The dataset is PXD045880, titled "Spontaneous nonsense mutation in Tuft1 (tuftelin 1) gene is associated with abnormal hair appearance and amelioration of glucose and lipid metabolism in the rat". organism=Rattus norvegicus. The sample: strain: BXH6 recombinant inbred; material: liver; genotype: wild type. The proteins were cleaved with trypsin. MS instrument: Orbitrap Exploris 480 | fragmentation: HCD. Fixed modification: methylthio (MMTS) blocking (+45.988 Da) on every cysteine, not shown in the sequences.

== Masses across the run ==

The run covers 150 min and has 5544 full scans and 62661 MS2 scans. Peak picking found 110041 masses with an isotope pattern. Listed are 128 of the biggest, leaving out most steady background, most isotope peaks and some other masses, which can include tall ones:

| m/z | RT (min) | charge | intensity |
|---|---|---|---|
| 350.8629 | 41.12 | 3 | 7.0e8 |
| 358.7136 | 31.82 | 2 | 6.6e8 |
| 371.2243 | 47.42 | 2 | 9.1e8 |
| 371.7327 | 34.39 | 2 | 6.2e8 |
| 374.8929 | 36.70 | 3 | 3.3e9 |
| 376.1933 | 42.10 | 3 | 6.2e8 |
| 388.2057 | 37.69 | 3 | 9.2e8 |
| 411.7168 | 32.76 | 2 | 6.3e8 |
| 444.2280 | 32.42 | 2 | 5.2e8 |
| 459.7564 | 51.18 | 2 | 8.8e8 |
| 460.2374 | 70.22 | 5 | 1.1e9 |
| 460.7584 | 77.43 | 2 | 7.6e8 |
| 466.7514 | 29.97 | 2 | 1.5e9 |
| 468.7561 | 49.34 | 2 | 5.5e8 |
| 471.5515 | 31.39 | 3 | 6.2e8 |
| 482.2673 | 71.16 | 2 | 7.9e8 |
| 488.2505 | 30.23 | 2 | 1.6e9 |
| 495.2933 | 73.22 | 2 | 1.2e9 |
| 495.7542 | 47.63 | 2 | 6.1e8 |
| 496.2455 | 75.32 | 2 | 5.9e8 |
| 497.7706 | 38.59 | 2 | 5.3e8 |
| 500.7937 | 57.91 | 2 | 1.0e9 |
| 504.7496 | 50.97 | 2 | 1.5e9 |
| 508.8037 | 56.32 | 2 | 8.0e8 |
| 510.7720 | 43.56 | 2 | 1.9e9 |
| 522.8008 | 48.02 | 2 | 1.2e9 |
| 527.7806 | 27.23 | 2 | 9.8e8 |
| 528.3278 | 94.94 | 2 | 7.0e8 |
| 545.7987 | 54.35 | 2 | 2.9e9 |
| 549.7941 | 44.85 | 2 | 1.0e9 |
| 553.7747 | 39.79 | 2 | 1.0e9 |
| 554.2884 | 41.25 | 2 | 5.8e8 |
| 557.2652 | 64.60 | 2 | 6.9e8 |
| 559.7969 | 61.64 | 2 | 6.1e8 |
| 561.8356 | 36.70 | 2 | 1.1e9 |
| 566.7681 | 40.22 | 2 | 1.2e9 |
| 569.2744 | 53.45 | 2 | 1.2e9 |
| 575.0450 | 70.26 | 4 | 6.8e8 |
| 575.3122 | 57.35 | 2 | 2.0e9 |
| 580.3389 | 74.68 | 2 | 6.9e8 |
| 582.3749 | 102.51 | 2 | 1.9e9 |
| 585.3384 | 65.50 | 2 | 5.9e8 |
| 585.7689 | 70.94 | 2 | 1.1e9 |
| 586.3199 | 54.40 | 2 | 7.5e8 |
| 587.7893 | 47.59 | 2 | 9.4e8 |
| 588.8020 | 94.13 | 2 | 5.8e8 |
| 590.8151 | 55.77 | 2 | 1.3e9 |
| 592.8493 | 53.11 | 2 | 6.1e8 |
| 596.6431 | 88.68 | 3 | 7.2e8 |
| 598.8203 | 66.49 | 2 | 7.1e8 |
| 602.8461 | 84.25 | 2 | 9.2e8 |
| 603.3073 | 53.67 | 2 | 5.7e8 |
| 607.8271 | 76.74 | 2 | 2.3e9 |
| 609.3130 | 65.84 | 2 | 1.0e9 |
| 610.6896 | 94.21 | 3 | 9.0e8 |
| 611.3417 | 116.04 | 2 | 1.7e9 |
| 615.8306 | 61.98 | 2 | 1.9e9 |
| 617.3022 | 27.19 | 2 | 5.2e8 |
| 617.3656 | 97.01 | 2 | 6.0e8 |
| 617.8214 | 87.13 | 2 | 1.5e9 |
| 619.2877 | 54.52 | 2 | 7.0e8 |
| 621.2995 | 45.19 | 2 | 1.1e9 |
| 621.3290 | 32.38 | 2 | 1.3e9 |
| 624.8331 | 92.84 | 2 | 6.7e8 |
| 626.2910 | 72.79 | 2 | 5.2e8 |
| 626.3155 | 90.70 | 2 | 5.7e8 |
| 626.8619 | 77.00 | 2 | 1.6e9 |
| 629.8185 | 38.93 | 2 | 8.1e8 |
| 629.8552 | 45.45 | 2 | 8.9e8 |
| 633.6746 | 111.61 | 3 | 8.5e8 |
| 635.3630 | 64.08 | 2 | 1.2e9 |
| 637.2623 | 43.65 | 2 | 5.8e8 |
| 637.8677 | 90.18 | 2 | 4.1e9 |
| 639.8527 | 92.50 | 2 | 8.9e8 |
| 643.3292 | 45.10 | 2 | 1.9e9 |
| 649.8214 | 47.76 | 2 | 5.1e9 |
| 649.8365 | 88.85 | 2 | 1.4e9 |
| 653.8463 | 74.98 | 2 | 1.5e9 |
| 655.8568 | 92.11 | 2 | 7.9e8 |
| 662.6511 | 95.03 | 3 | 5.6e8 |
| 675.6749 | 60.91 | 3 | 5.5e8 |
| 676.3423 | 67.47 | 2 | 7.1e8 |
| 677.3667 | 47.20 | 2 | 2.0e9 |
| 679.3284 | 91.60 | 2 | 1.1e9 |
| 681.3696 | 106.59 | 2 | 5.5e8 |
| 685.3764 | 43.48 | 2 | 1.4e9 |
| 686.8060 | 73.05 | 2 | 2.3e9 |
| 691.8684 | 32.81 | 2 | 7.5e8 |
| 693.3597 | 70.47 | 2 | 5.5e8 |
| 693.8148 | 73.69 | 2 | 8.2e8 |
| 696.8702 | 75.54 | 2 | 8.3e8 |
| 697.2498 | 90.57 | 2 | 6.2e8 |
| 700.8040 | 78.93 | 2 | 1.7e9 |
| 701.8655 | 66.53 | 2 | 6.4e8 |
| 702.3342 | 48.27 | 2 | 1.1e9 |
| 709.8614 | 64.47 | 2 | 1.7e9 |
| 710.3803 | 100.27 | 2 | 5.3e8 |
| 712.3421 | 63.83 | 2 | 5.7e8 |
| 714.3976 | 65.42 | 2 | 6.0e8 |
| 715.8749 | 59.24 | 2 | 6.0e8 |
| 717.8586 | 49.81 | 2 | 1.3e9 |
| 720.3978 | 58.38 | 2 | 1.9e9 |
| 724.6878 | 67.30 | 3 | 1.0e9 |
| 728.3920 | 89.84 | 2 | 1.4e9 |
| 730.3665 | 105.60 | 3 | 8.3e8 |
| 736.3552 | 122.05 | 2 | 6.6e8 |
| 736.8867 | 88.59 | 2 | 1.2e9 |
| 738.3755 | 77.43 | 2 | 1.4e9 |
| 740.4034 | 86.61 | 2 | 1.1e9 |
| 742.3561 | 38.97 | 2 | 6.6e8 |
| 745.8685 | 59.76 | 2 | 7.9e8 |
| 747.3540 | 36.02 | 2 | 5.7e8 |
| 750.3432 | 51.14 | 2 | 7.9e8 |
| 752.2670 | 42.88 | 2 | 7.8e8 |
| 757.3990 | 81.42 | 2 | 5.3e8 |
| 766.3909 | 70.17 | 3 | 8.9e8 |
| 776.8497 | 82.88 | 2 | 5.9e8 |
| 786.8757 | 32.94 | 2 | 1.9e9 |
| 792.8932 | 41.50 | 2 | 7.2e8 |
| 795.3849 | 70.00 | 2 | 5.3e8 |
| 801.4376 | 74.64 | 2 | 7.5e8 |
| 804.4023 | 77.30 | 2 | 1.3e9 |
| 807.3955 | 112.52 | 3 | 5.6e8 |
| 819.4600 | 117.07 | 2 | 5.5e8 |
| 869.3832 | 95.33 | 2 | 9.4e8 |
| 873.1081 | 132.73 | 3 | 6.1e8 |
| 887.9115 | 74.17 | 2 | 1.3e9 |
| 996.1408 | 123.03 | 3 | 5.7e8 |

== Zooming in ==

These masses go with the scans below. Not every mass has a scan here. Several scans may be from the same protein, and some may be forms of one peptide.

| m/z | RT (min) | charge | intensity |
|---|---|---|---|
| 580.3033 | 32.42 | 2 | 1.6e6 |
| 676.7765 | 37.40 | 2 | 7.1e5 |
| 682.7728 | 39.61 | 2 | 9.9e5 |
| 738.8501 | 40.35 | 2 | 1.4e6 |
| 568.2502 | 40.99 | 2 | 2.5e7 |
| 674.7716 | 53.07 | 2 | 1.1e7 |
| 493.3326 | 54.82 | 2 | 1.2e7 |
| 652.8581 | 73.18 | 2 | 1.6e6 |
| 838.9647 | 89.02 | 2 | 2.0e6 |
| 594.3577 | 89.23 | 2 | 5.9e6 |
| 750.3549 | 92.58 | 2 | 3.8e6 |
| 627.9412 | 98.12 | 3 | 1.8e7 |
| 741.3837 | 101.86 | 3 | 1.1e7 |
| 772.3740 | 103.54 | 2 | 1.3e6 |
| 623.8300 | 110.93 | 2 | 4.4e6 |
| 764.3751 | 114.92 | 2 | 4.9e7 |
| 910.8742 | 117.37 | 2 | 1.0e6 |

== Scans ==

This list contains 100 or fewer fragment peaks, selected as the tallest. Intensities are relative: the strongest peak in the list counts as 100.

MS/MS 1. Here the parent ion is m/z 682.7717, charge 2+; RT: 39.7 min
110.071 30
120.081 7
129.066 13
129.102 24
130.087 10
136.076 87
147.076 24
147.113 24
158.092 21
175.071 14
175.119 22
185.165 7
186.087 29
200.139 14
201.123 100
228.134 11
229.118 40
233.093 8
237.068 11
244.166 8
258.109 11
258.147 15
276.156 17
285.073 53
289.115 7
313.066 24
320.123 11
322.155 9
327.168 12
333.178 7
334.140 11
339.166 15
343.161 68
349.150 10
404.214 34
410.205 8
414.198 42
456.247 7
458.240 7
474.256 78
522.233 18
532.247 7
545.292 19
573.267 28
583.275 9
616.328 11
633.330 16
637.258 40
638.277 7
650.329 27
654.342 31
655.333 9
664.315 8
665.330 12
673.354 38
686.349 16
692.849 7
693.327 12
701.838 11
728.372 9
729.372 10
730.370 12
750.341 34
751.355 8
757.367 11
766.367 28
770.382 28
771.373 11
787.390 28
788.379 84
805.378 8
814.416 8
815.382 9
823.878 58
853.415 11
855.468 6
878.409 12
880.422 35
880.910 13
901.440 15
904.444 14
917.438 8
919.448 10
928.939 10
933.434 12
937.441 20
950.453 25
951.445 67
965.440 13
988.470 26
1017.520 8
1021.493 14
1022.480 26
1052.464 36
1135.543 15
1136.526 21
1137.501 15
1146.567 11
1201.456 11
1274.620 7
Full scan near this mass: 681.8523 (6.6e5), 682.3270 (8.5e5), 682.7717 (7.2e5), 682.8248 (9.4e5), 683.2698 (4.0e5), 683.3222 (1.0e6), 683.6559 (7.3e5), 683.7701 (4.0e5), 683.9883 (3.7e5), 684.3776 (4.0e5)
Marked peaks:
y1: 175.119
y2: 322.155
y4: 522.233
y5: 637.258
y6: 750.341
y7: 878.409
y8: 965.440
y9: 1052.464
y10: 1201.456
b2: 313.066
y1-NH3: 158.092
y6-CH4SO: 686.349
y8-CH4SO: 901.440
y9-CH4SO: 988.470
a2: 285.073
imm. Y: 136.076
Best hit: YCSSQIDAEM(+15.99)R
P(correct): 0.99
Protein: Vitamin D-binding protein (Gc, P04276)
Likely co-fragmented peptide: DINAYNGAAPTEK (2+), giving y1 147.113, b2 229.118, y2 276.156, b3 343.161, b4 414.198, y4 474.256, y5 545.292, y6 616.328, y7 673.354, y8 787.390, y9 950.453, y10 1021.493, y11 1135.543

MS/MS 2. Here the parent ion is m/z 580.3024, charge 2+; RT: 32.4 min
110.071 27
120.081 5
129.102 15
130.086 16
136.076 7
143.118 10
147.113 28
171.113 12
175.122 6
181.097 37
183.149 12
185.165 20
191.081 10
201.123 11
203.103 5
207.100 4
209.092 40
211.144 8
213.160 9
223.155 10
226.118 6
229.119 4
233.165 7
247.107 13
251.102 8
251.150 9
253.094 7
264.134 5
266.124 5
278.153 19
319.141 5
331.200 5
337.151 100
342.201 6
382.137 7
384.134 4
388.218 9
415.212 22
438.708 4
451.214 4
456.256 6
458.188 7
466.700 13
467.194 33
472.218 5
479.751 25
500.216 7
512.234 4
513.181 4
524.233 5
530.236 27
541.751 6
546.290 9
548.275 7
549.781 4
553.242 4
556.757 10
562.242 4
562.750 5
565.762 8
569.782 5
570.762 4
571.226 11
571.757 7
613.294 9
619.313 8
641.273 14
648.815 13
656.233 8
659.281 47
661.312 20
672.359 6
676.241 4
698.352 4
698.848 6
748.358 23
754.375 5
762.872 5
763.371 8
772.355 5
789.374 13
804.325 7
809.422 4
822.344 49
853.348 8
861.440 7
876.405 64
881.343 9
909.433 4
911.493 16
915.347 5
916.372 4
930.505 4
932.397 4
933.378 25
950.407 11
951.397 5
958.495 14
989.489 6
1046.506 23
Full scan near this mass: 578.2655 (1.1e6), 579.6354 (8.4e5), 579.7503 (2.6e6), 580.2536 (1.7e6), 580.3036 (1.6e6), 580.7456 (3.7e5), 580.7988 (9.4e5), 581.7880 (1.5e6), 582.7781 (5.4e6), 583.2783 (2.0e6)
Marked peaks:
y1: 147.113
y3: 331.200
y4: 388.218
y6: 546.290
y7: 661.312
y8: 789.374
y9: 876.405
y9^2: 438.708
y10: 989.489
y11: 1046.506
b2: 171.113
y1-H2O: 129.102
y1-NH3: 130.086
y8-NH3: 772.355
b8-H2O: 754.375
b10-NH3: 909.433
a2: 143.118
Best hit: LGISQDSAGPSK
P(correct): 0.99
Protein: Replication termination factor 2 (Rtf2, Q3T1J8)

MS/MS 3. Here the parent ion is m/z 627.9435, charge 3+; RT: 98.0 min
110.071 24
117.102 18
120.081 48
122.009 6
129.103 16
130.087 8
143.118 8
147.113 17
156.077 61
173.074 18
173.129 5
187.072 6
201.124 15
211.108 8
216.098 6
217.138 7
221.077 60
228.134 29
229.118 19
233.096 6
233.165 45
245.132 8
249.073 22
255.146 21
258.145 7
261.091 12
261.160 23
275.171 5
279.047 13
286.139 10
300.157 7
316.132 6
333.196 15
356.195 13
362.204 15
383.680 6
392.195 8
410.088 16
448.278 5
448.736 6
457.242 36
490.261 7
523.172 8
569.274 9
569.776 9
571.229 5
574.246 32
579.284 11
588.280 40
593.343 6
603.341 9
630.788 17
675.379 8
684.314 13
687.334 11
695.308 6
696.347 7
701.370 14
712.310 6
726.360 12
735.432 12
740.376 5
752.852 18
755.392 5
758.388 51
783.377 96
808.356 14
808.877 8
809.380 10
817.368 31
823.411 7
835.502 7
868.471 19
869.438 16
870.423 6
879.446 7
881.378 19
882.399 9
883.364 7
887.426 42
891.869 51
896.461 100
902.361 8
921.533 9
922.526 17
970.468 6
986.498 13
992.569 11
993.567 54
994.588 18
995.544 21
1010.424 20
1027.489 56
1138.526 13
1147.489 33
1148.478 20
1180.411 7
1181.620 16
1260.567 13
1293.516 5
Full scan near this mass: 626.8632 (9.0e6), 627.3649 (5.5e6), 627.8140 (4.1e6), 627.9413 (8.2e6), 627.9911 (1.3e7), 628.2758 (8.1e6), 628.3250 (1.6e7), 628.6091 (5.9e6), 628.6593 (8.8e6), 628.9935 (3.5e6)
Marked peaks:
y1: 147.113
y2: 275.171
y3: 362.204
y4: 490.261
y5: 603.341
y7: 881.378
y8: 1010.424
y9: 1147.489
y9^2: 574.246
y10: 1260.567
y10^2: 630.788
y11^2: 687.334
y12^2: 752.852
y13^2: 817.368
y14^2: 891.869
b2: 249.073
y1-H2O: 129.103
y1-NH3: 130.087
y2-NH3: 258.145
y13-H2O^2: 808.356
y14-NH3^2: 883.364
a2: 221.077
internal CEM: 410.088
internal LQSQ: 457.242
internal CEML: 523.172
imm. H: 110.071
Best hit: VCEMLLHECELQSQK
P(correct): 0.99
Protein: SEC14-like lipid binding 4 (Sec14l4, D3ZUU8)

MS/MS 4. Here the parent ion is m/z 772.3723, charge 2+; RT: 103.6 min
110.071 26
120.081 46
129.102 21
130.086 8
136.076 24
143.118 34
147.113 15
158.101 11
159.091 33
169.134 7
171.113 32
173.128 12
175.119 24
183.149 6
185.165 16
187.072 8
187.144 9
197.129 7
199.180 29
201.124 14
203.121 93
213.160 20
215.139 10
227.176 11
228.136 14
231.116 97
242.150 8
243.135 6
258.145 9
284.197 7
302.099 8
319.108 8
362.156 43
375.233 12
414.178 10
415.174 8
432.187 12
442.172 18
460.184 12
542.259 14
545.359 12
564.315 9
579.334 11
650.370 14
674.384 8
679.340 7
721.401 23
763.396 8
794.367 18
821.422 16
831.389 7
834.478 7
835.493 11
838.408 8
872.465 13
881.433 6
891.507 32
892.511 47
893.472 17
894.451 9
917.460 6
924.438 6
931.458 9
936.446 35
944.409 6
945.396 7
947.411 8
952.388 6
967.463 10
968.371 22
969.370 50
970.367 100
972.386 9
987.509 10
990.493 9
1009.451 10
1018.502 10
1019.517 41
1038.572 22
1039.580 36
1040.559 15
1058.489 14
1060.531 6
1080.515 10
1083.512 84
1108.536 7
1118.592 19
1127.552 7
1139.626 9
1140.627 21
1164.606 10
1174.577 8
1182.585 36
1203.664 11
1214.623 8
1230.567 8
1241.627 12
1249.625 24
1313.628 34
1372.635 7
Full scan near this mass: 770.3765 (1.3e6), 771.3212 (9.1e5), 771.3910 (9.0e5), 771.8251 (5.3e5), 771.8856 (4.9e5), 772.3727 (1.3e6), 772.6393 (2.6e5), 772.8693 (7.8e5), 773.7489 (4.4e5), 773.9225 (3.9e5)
Marked peaks:
y1: 175.119
y3: 375.233
y6: 674.384
y7: 821.422
y8: 936.446
y9: 1083.512
y9^2: 542.259
y10: 1182.585
y11: 1313.628
b2: 231.116
b3: 362.156
y9-CH4SO: 1019.517
y10-CH4SO: 1118.592
y11-CH4SO: 1249.625
a2: 203.121
internal GLS: 258.145
imm. F: 120.081
Best hit: MVMVFDM(+15.99)EGLSLR
P(correct): 0.99
Protein: SEC14-like lipid binding 4 (Sec14l4, D3ZUU8)

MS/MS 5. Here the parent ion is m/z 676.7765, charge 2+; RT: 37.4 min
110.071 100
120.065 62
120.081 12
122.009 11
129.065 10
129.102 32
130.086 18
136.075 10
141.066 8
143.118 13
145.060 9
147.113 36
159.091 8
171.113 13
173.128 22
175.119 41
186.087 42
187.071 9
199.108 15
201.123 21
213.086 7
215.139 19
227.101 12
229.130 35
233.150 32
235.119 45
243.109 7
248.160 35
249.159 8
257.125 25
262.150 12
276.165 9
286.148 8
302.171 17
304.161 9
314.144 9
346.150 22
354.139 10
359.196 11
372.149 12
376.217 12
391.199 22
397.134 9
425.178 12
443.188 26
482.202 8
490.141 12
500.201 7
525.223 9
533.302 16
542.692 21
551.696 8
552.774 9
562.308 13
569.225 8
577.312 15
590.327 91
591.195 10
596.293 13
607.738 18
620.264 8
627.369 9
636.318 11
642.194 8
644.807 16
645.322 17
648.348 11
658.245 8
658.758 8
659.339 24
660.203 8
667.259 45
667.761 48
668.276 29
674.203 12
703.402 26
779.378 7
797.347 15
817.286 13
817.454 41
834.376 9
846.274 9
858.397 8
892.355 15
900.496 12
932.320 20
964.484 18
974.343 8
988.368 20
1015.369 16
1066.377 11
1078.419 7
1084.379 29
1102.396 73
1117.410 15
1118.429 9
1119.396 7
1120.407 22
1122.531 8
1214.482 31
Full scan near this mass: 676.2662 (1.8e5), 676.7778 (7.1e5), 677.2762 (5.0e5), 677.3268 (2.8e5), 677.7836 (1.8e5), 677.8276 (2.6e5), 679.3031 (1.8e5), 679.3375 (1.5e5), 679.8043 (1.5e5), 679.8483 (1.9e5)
Marked peaks:
y1: 120.065
y2: 233.150
b2: 129.065
b3: 186.087
b4: 257.125
b5: 314.144
b6: 443.188
b7: 500.201
b10: 817.286
b11: 932.320
b13: 1120.407
y2-H2O: 215.139
y3-H2O: 302.171
y9-H2O: 892.355
y11-H2O: 1078.419
b6-H2O: 425.178
b7-H2O: 482.202
b8-H2O: 569.225
b12-H2O: 1015.369
b13-H2O: 1102.396
a4: 229.130
a5: 286.148
precursor-H2O^2: 667.761
internal GGAG: 243.109
Best hit: AGGAGEGSDDDTSLT
P(correct): 0.99
Protein: StAR-related lipid transfer domain containing 10 (Stard10, Q5BJN1)

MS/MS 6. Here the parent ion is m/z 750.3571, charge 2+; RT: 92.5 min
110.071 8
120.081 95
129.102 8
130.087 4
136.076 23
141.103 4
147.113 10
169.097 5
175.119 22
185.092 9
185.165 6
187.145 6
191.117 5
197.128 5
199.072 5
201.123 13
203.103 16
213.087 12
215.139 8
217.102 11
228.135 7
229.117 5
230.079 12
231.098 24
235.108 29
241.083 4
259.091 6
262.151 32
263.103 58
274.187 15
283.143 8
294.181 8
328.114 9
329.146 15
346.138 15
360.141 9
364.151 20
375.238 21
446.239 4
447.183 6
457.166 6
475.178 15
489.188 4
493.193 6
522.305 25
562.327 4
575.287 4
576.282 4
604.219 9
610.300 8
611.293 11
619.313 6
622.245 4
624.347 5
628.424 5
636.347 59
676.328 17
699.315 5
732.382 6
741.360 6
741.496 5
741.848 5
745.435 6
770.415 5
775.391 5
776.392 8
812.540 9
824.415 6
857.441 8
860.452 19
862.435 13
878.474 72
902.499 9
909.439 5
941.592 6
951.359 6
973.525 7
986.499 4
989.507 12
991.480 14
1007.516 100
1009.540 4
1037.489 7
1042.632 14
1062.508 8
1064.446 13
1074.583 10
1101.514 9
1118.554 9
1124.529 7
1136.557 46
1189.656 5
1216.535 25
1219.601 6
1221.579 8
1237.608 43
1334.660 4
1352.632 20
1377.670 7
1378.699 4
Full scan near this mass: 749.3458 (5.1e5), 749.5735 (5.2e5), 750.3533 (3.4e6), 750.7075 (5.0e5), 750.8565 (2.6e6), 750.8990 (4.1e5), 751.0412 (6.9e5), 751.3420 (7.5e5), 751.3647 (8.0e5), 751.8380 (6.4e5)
Marked peaks:
y1: 175.119
y2: 262.151
y3: 375.238
y4: 522.305
y5: 636.347
y7: 878.474
y8: 1007.516
y9: 1136.557
y10: 1237.608
y10^2: 619.313
y11: 1352.632
b2: 263.103
b3: 364.151
b4: 493.193
y8-H2O: 989.507
y9-H2O: 1118.554
y10-H2O: 1219.601
y10-H2O^2: 610.300
b3-H2O: 346.138
b4-H2O: 475.178
a2: 235.108
precursor-NH3^2: 741.848
internal LS: 201.123
internal TE-CO: 203.103
internal TE-H2O: 213.087
internal LN: 228.135
internal TE: 231.098
internal EE-H2O: 241.083
internal EE: 259.091
internal TEE: 360.141
imm. F: 120.081
Best hit: FDTEEELNFLSR
P(correct): 0.99
Protein: C-type lectin domain family 2 member D11 (Clec2d11, Q0H8B9)
Likely co-fragmented peptide: NDVITVQTPAFAESVTEGDVR (3+), giving b2 230.079, y2 274.187, b3 329.146, y4 446.239, y6 676.328, y7 775.391, y10 1062.508, y13 1377.670

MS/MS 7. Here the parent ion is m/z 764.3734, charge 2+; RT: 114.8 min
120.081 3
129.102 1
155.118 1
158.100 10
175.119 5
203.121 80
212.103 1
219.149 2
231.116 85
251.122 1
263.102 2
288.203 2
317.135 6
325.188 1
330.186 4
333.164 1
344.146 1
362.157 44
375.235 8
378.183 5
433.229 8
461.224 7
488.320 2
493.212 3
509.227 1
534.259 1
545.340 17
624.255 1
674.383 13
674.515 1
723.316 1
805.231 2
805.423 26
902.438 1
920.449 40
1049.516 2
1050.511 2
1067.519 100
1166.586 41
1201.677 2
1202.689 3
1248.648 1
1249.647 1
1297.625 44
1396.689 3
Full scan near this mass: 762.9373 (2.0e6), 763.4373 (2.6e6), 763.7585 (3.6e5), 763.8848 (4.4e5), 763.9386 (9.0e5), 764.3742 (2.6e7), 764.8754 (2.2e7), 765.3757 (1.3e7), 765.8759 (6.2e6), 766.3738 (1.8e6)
Compared with scan 4, this peptide measures about 16.00 Da lighter. Shared peaks include that scan's b2, b3, y1, y3 and y6. Shifted by that mass, divided by the ion's charge: scan 4's y7 to 805.423, y8 to 920.449, y9 to 1067.519, y9^2 to 534.259, y10 to 1166.586.
Marked peaks:
y1: 175.119
y2: 288.203
y3: 375.235
y4: 488.320
y5: 545.340
y6: 674.383
y7: 805.423
y8: 920.449
y9: 1067.519
y9^2: 534.259
y10: 1166.586
y11: 1297.625
y12: 1396.689
b2: 231.116
b3: 362.157
b4: 461.224
b6: 723.316
y8-H2O: 902.438
y9-H2O: 1049.516
b3-H2O: 344.146
a2: 203.121
a4: 433.229
internal FD: 263.102
internal VMV: 330.186
internal MVF: 378.183
internal MVFD: 493.212
imm. F: 120.081
y9-H2O isotope: 1050.511
Best hit: MVMVFDMEGLSLR
P(correct): 0.99
Protein: SEC14-like lipid binding 4 (Sec14l4, D3ZUU8)

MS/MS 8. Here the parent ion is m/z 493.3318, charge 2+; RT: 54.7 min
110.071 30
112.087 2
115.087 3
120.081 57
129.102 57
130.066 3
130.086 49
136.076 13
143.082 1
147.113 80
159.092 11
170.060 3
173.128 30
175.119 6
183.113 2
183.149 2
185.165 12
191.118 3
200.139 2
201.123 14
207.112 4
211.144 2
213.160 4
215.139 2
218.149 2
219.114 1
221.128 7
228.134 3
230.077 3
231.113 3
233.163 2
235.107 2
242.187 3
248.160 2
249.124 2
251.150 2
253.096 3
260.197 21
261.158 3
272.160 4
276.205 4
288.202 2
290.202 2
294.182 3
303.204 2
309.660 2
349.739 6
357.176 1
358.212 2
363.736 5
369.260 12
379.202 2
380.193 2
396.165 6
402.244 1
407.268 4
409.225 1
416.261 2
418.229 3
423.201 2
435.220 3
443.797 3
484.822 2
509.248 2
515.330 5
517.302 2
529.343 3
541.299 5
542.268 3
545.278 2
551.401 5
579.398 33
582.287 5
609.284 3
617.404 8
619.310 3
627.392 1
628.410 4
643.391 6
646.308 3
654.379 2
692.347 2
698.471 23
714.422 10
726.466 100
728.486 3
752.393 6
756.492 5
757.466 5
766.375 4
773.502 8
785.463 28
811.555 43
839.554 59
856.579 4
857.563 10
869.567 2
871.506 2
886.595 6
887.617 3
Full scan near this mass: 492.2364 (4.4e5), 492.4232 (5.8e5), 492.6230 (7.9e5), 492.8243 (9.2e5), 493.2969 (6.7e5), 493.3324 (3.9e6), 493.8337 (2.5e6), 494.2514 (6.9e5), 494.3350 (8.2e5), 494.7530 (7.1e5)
Marked peaks:
y1: 147.113
y2: 260.197
y3: 407.268
y5: 617.404
y6: 773.502
y7: 886.595
y7^2: 443.797
b2: 213.160
b3: 369.260
b5: 579.398
b5^2: 290.202
b6: 726.466
b6^2: 363.736
b7: 839.554
y1-H2O: 129.102
y1-NH3: 130.086
y2-H2O: 242.187
y7-NH3: 869.567
a2: 185.165
a5: 551.401
a6: 698.471
a7: 811.555
precursor-NH3^2: 484.822
internal PI-CO: 183.149
internal PI: 211.144
internal IF-CO: 233.163
internal IF: 261.158
internal PIF: 358.212
imm. R-NH3: 112.087
imm. F: 120.081
Best hit: VIRPIFLK
P(correct): 0.50
Competing matches: VIRPLFLK [0.50]
Protein: Receptor expression-enhancing protein 5 (Reep5, B2RZ37) (or a close relative)

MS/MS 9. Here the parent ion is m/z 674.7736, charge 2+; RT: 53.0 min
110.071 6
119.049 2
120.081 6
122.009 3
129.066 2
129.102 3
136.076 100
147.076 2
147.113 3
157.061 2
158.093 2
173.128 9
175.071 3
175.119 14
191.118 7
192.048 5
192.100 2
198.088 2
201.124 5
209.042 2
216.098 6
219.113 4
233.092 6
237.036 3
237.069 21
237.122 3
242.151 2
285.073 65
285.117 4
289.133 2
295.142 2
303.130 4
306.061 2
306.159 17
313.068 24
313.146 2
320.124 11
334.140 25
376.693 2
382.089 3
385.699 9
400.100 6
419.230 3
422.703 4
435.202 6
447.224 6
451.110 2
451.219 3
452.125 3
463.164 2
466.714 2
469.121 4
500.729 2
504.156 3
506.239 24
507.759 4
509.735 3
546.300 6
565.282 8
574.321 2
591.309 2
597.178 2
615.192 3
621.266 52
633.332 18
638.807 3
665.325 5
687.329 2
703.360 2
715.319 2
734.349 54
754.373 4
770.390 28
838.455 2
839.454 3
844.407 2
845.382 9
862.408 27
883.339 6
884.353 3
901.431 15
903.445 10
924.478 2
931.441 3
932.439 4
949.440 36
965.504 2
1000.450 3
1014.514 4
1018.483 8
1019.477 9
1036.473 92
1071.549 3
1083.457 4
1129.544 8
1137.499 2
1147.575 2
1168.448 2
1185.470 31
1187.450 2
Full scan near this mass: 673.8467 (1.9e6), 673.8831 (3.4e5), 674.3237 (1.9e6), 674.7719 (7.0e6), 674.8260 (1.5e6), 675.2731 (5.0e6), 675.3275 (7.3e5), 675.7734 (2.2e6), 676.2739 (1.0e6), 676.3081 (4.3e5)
Relative to scan 1, the neutral mass is about 16.00 Da lighter. Recurring here: that scan's b2 and y1. Moved by the same mass: scan 1's y2 to 306.159, y4 to 506.239, y5 to 621.266, y6 to 734.349, y7 to 862.408.
Marked peaks:
y1: 175.119
y2: 306.159
y3: 435.202
y4: 506.239
y5: 621.266
y6: 734.349
y7: 862.408
y8: 949.440
y9: 1036.473
y10: 1185.470
b2: 313.068
b3: 400.100
b5: 615.192
y1-NH3: 158.093
y2-NH3: 289.133
y7-NH3: 845.382
y7-H2O^2: 422.703
y8-NH3^2: 466.714
y9-H2O^2: 509.735
y10-NH3: 1168.448
b3-H2O: 382.089
b4-H2O: 469.121
b5-H2O: 597.178
a2: 285.073
internal SS-CO: 147.076
internal SS-H2O: 157.061
internal SS: 175.071
internal SQ-H2O: 198.088
internal CS-CO: 209.042
internal SQ: 216.098
internal CS: 237.036
internal QI: 242.151
internal SSQ-H2O: 285.117
internal SSQ: 303.130
internal CSSQ: 452.125
imm. Y: 136.076
Best hit: YCSSQIDAEMR
P(correct): 0.99
Protein: Vitamin D-binding protein (Gc, P04276)
Likely co-fragmented peptide: AFDLMHSGNSIR (2+), giving b2 219.113, b3 334.140, b4 447.224, y5 546.300, y6 633.332, b6 715.319, y7 770.390, y8 901.431, y9 1014.514, y10 1129.544

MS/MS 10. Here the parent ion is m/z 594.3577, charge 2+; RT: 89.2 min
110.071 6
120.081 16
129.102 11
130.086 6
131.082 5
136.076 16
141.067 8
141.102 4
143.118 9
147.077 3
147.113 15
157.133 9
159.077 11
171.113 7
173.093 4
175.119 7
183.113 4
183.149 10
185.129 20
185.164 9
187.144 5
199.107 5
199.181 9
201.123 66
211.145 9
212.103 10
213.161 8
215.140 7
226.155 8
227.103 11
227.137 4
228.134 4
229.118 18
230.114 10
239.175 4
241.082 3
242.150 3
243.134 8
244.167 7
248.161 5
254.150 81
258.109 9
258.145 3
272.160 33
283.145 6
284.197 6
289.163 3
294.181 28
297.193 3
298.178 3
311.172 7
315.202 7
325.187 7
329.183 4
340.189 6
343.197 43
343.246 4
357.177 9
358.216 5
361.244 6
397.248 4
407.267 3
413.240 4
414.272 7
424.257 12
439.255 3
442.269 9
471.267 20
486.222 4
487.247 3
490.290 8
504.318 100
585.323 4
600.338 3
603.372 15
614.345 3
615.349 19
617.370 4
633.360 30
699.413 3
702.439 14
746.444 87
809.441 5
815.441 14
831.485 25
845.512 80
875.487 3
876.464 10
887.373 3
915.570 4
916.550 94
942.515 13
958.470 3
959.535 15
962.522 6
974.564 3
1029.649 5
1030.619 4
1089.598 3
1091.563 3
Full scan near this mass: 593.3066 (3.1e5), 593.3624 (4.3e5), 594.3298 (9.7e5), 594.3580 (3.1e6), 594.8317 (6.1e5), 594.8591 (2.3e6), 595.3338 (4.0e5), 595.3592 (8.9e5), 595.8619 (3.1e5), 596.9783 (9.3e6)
Marked peaks:
y1: 147.113
y2: 294.181
y3: 407.267
y4: 504.318
y5: 633.360
y6: 746.444
y7: 845.512
y8: 916.550
b2: 159.077
b3: 272.160
b4: 343.197
b5: 442.269
y1-H2O: 129.102
y1-NH3: 130.086
y5-H2O: 615.349
b2-H2O: 141.067
b3-H2O: 254.150
b4-H2O: 325.187
b5-H2O: 424.257
a2: 131.082
a3: 244.167
a4: 315.202
a5: 414.272
internal AV-CO: 143.118
internal IA-CO: 157.133
internal AV: 171.113
internal PI-CO: 183.149
internal IA: 185.129
internal VI-CO: 185.164
internal TI-CO: 187.144
internal EP-CO: 199.107
internal PI: 211.145
internal VI: 213.161
internal TI: 215.140
internal EP: 227.103
internal IE: 243.134
internal IAV: 284.197
internal IEP: 340.189
internal AVIE: 413.240
internal VIEP: 439.255
imm. F: 120.081
Best hit: GTIAVIEPIFK
P(correct): 0.99
Protein: Cytochrome P450 2B2 (Cyp2b2, P04167) (or a close relative)

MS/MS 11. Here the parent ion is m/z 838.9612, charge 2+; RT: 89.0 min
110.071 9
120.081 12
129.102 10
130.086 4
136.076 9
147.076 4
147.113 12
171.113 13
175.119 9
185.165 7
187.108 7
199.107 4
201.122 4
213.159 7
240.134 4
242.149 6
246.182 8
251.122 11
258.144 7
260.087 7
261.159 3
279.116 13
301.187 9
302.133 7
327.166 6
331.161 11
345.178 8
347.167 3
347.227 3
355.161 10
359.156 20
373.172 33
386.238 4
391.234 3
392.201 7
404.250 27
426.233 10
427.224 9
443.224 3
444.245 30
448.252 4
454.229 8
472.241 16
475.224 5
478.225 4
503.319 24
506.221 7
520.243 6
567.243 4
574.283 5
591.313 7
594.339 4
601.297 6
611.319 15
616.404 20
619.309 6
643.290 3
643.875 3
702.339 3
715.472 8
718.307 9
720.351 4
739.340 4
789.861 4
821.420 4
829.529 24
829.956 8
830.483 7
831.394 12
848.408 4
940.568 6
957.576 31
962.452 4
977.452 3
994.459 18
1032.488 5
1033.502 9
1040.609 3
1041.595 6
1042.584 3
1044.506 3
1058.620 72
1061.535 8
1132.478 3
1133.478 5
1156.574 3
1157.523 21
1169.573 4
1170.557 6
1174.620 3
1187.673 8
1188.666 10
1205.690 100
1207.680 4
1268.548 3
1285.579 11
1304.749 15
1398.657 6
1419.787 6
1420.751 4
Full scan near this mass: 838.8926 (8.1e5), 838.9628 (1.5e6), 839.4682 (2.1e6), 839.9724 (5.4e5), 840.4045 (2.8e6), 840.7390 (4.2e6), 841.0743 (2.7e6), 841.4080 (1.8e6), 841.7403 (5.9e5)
Marked peaks:
y1: 147.113
y2: 246.182
y3: 347.227
y4: 404.250
y5: 503.319
y6: 616.404
y7: 715.472
y9: 957.576
y10: 1058.620
y11: 1205.690
y12: 1304.749
y13: 1419.787
b2: 171.113
b3: 258.144
b4: 373.172
b5: 472.241
b6: 619.309
b7: 720.351
b8: 848.408
b9: 962.452
b10: 1061.535
b11: 1174.620
y1-H2O: 129.102
y1-NH3: 130.086
y4-H2O: 386.238
y10-H2O: 1040.609
y10-NH3: 1041.595
y11-H2O: 1187.673
y11-NH3: 1188.666
y11-H2O^2: 594.339
y12-H2O^2: 643.875
b3-H2O: 240.134
b4-H2O: 355.161
b5-H2O: 454.229
b6-H2O: 601.297
b7-H2O: 702.339
b8-NH3: 831.394
b10-NH3: 1044.506
a4: 345.178
a5: 444.245
a6: 591.313
precursor-H2O^2: 829.956
internal VI-CO: 185.165
internal TV: 201.122
internal VI: 213.159
internal GSD: 260.087
internal SDV: 302.133
internal GSDV: 359.156
internal TQNV: 443.224
imm. F: 120.081
Best hit: LGSDVFTQNVIVGTVK
P(correct): 0.90
Protein: Calcium-independent phospholipase A2-gamma (Pnpla8, D3ZRC4)

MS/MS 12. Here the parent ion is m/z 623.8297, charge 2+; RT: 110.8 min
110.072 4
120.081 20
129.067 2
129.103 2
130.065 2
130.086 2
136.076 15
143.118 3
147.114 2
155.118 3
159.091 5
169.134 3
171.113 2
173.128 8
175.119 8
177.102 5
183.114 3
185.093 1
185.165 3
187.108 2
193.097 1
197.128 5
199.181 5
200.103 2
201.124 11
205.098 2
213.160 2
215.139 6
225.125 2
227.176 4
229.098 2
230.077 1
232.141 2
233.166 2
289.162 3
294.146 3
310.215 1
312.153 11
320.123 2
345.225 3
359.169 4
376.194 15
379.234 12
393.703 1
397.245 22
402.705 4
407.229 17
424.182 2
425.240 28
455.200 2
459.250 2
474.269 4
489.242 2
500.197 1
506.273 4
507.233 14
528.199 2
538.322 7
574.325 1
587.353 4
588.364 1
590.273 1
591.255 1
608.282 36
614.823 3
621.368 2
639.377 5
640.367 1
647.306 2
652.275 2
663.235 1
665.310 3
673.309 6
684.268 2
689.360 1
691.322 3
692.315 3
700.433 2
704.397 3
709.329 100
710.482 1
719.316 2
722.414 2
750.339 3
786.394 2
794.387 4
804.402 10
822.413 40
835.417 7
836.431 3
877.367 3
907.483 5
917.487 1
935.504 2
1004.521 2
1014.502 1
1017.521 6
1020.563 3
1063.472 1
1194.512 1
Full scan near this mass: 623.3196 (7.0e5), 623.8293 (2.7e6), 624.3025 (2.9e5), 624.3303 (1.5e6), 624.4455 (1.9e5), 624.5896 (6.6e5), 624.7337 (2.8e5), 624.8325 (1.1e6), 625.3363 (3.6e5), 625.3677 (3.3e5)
Marked peaks:
y1: 175.119
y2: 289.162
y3: 376.194
y4: 507.233
y5: 608.282
y6: 709.329
y7: 822.413
y8: 935.504
b2: 225.125
b3: 312.153
b4: 425.240
b5: 538.322
b6: 639.377
y3-NH3: 359.169
y5-H2O: 590.273
y5-NH3: 591.255
y6-H2O: 691.322
y7-H2O: 804.402
y7-H2O^2: 402.705
y8-H2O: 917.487
y8-H2O^2: 459.250
y9-H2O: 1004.521
b3-H2O: 294.146
b4-H2O: 407.229
b6-H2O: 621.368
b7-H2O: 722.414
a2: 197.128
a4: 397.245
precursor-H2O^2: 614.823
internal LS-CO: 173.128
internal LS-H2O: 183.114
internal LL-CO: 199.181
internal LS: 201.124
internal LT: 215.139
internal LL: 227.176
Best hit: (-17.03)-QLSLLTTMSNR
P(correct): 0.99
Protein: a variant or close relative of Vitamin D-binding protein (Gc, P04276)

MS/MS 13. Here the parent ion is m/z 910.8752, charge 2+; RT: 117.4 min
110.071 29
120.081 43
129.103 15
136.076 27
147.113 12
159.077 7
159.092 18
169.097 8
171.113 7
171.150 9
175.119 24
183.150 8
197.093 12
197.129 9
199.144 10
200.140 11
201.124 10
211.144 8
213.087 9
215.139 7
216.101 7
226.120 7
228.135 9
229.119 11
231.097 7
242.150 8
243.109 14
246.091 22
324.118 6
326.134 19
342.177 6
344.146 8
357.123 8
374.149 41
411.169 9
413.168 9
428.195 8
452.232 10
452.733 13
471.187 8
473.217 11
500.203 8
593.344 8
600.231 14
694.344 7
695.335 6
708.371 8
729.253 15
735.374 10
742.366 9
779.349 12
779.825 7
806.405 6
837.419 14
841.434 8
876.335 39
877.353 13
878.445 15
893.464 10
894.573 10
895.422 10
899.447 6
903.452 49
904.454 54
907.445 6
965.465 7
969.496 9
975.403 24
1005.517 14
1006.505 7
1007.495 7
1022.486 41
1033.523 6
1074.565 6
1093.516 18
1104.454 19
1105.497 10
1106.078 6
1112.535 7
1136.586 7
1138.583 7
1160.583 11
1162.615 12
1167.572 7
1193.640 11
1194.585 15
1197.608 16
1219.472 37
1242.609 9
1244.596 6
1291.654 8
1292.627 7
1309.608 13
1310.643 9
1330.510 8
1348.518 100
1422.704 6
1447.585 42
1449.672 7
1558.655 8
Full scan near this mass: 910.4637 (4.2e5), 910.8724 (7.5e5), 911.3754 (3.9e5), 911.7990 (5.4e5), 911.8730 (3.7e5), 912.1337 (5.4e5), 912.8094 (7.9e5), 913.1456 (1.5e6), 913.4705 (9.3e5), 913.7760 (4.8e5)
Marked peaks:
y1: 175.119
y2: 324.118
y3: 471.187
y4: 600.231
y6: 876.335
y7: 975.403
y8: 1104.454
y9: 1219.472
y10: 1348.518
y11: 1447.585
b2: 246.091
b3: 374.149
b4: 473.217
y10-H2O: 1330.510
y12-NH3^2: 779.825
b3-NH3: 357.123
internal VED-H2O: 326.134
internal NQV: 342.177
internal VED: 344.146
imm. F: 120.081
Best hit: MNQVEDEVFEEFCR
P(correct): 0.99
Protein: Structural maintenance of chromosomes protein 1A (Smc1a, Q9Z1M9)

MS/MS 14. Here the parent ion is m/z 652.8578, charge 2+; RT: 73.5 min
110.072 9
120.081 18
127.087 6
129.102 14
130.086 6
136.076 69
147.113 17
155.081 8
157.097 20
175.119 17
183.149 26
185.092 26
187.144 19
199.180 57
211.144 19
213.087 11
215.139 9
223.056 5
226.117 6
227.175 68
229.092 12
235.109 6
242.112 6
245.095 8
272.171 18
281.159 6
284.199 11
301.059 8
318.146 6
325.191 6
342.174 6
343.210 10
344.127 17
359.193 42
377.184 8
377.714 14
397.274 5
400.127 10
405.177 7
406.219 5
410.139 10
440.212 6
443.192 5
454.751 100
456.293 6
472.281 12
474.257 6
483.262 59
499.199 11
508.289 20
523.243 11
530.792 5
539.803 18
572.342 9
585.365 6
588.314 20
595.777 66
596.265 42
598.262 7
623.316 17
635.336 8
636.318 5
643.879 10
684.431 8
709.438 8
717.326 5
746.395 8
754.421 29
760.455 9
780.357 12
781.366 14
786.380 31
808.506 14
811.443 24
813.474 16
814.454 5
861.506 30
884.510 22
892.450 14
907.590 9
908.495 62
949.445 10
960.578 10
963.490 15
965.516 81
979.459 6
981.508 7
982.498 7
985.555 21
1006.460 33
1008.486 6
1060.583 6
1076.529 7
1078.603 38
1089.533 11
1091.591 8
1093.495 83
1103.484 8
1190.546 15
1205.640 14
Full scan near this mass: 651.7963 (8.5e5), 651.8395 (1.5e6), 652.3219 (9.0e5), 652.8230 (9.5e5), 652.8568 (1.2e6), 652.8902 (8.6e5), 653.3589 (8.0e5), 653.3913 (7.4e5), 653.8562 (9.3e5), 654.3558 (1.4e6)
Marked peaks:
y1: 147.113
y3: 359.193
y4: 472.281
y5: 585.365
y6: 684.431
y7: 813.474
y8: 884.510
y9: 985.555
y11: 1205.640
b2: 157.097
y1-NH3: 130.086
a2: 129.102
imm. Y: 136.076
Best hit: VGYTAEVLLPDK
P(correct): 0.90
Protein: SEC14-like lipid binding 4 (Sec14l4, D3ZUU8)
Likely co-fragmented peptide: LLLGPGPSNLAPR (2+), giving y1 175.119, b2 227.175, y2 272.171, y3 343.210, y4 456.293, y7 754.421, y8 811.443, y9 908.495, y10 965.516, y11 1078.603

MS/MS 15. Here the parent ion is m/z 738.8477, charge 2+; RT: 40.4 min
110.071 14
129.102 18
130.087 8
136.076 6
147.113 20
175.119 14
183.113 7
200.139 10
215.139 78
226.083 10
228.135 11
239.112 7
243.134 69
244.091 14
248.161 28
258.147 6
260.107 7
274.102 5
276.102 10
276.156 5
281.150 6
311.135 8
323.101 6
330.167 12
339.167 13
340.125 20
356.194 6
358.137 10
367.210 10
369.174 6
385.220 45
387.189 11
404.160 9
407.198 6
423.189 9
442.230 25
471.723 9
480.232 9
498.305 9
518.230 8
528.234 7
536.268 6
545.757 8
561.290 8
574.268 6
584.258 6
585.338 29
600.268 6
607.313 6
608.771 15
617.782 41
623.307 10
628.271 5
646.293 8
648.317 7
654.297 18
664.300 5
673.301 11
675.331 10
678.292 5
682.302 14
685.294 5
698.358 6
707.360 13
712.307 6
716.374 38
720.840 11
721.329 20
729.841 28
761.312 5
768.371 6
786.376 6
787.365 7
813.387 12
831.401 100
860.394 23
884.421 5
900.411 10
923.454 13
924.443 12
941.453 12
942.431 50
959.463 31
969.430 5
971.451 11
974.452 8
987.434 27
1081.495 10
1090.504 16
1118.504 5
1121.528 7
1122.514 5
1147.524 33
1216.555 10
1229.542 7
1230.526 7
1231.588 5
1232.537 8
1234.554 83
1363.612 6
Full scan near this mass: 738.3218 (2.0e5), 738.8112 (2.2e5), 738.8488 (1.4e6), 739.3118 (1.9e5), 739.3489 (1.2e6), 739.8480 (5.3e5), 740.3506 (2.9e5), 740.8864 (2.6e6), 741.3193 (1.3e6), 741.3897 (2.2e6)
Marked peaks:
y1: 147.113
y5: 561.290
y6: 648.317
y8: 860.394
y9: 974.452
y10: 1121.528
b2: 228.135
b3: 356.194
y1-H2O: 129.102
y1-NH3: 130.087
y11-NH3: 1232.537
b3-NH3: 339.167
b5-NH3: 600.268
a2: 200.139
precursor-H2O^2: 729.841
Best hit: QVQFNPDSPETSK
P(correct): 0.90
Protein: mitogen-activated protein kinase kinase kinase (Map3k2, F1M9D0)

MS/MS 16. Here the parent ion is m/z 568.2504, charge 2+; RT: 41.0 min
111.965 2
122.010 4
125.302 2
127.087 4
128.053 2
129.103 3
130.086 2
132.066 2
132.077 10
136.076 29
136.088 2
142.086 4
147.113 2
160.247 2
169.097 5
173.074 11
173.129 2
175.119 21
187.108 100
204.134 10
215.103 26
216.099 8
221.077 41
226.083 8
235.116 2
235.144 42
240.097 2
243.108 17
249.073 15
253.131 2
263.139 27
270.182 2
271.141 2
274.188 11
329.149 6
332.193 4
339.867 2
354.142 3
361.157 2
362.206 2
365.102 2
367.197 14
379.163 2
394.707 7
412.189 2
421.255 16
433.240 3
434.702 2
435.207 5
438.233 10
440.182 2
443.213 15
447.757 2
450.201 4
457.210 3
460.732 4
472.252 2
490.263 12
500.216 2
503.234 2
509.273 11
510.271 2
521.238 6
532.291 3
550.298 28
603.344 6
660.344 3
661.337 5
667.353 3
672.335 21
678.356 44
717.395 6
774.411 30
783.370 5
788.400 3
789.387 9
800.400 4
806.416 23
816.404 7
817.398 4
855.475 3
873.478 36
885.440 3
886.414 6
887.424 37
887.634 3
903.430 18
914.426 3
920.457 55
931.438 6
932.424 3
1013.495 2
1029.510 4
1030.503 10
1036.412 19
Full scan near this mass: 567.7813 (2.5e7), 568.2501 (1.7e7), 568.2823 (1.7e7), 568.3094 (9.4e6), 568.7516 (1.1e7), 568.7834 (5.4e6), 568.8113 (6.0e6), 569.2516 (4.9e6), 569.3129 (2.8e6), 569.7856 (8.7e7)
Marked peaks:
y1: 147.113
y2: 204.134
y3: 367.197
y4: 438.233
y5: 509.273
y6: 672.335
y7: 800.400
y8: 887.424
y9: 1036.412
b2: 249.073
y1-H2O: 129.103
y1-NH3: 130.086
y2-NH3: 187.108
y7-NH3: 783.370
y8-H2O^2: 435.207
a2: 221.077
internal SQY: 379.163
internal SQYA: 450.201
imm. Y: 136.076
Best hit: VCSQYAAYGK
P(correct): 0.99
Protein: Vitamin D-binding protein (Gc, P04276)
Likely co-fragmented peptide: DVNQQEFVR (2+), giving y1 175.119, b2 215.103, y2 274.188, y3 421.255, y4 550.298, y5 678.356, y6 806.416, y7 920.457

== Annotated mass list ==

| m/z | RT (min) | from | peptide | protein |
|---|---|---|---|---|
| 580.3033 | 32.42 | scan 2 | LGISQDSAGPSK | Rtf2 |
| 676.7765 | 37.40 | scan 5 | AGGAGEGSDDDTSLT | Stard10 |
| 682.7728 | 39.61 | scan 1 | YCSSQIDAEM(+15.99)R | Gc |
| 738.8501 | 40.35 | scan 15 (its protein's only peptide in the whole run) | QVQFNPDSPETSK | Map3k2 (rests on one peptide) |
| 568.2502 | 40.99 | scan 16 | VCSQYAAYGK | Gc |
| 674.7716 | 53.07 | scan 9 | YCSSQIDAEMR | Gc |
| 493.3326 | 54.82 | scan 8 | VIRPIFLK (I or L uncertain) | Reep5 (or a close relative) |
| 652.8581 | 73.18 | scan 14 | VGYTAEVLLPDK | Sec14l4 |
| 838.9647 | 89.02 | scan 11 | LGSDVFTQNVIVGTVK | Pnpla8 |
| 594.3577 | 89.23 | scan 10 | GTIAVIEPIFK | Cyp2b2 (or a close relative) |
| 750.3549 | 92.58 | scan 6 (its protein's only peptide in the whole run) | FDTEEELNFLSR | Clec2d11 (rests on one peptide) |
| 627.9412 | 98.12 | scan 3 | VCEMLLHECELQSQK | Sec14l4 |
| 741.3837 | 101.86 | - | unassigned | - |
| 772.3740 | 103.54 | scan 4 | MVMVFDM(+15.99)EGLSLR | Sec14l4 |
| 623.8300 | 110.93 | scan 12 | (-17.03)-QLSLLTTMSNR | a variant or close relative of Gc |
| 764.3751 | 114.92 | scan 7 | MVMVFDMEGLSLR | Sec14l4 |
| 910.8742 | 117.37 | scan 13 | MNQVEDEVFEEFCR | Smc1a |

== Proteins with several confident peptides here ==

- Scans 1, 9, 12 and 16: 3 peptides of Vitamin D-binding protein (Gc, P04276) or of its close relatives.
- Scans 3, 4, 7 and 14: 3 peptides of SEC14-like lipid binding 4 (Sec14l4, D3ZUU8). These scans cover residues 127-141, 149-161 and 377-388 of its 412 residues.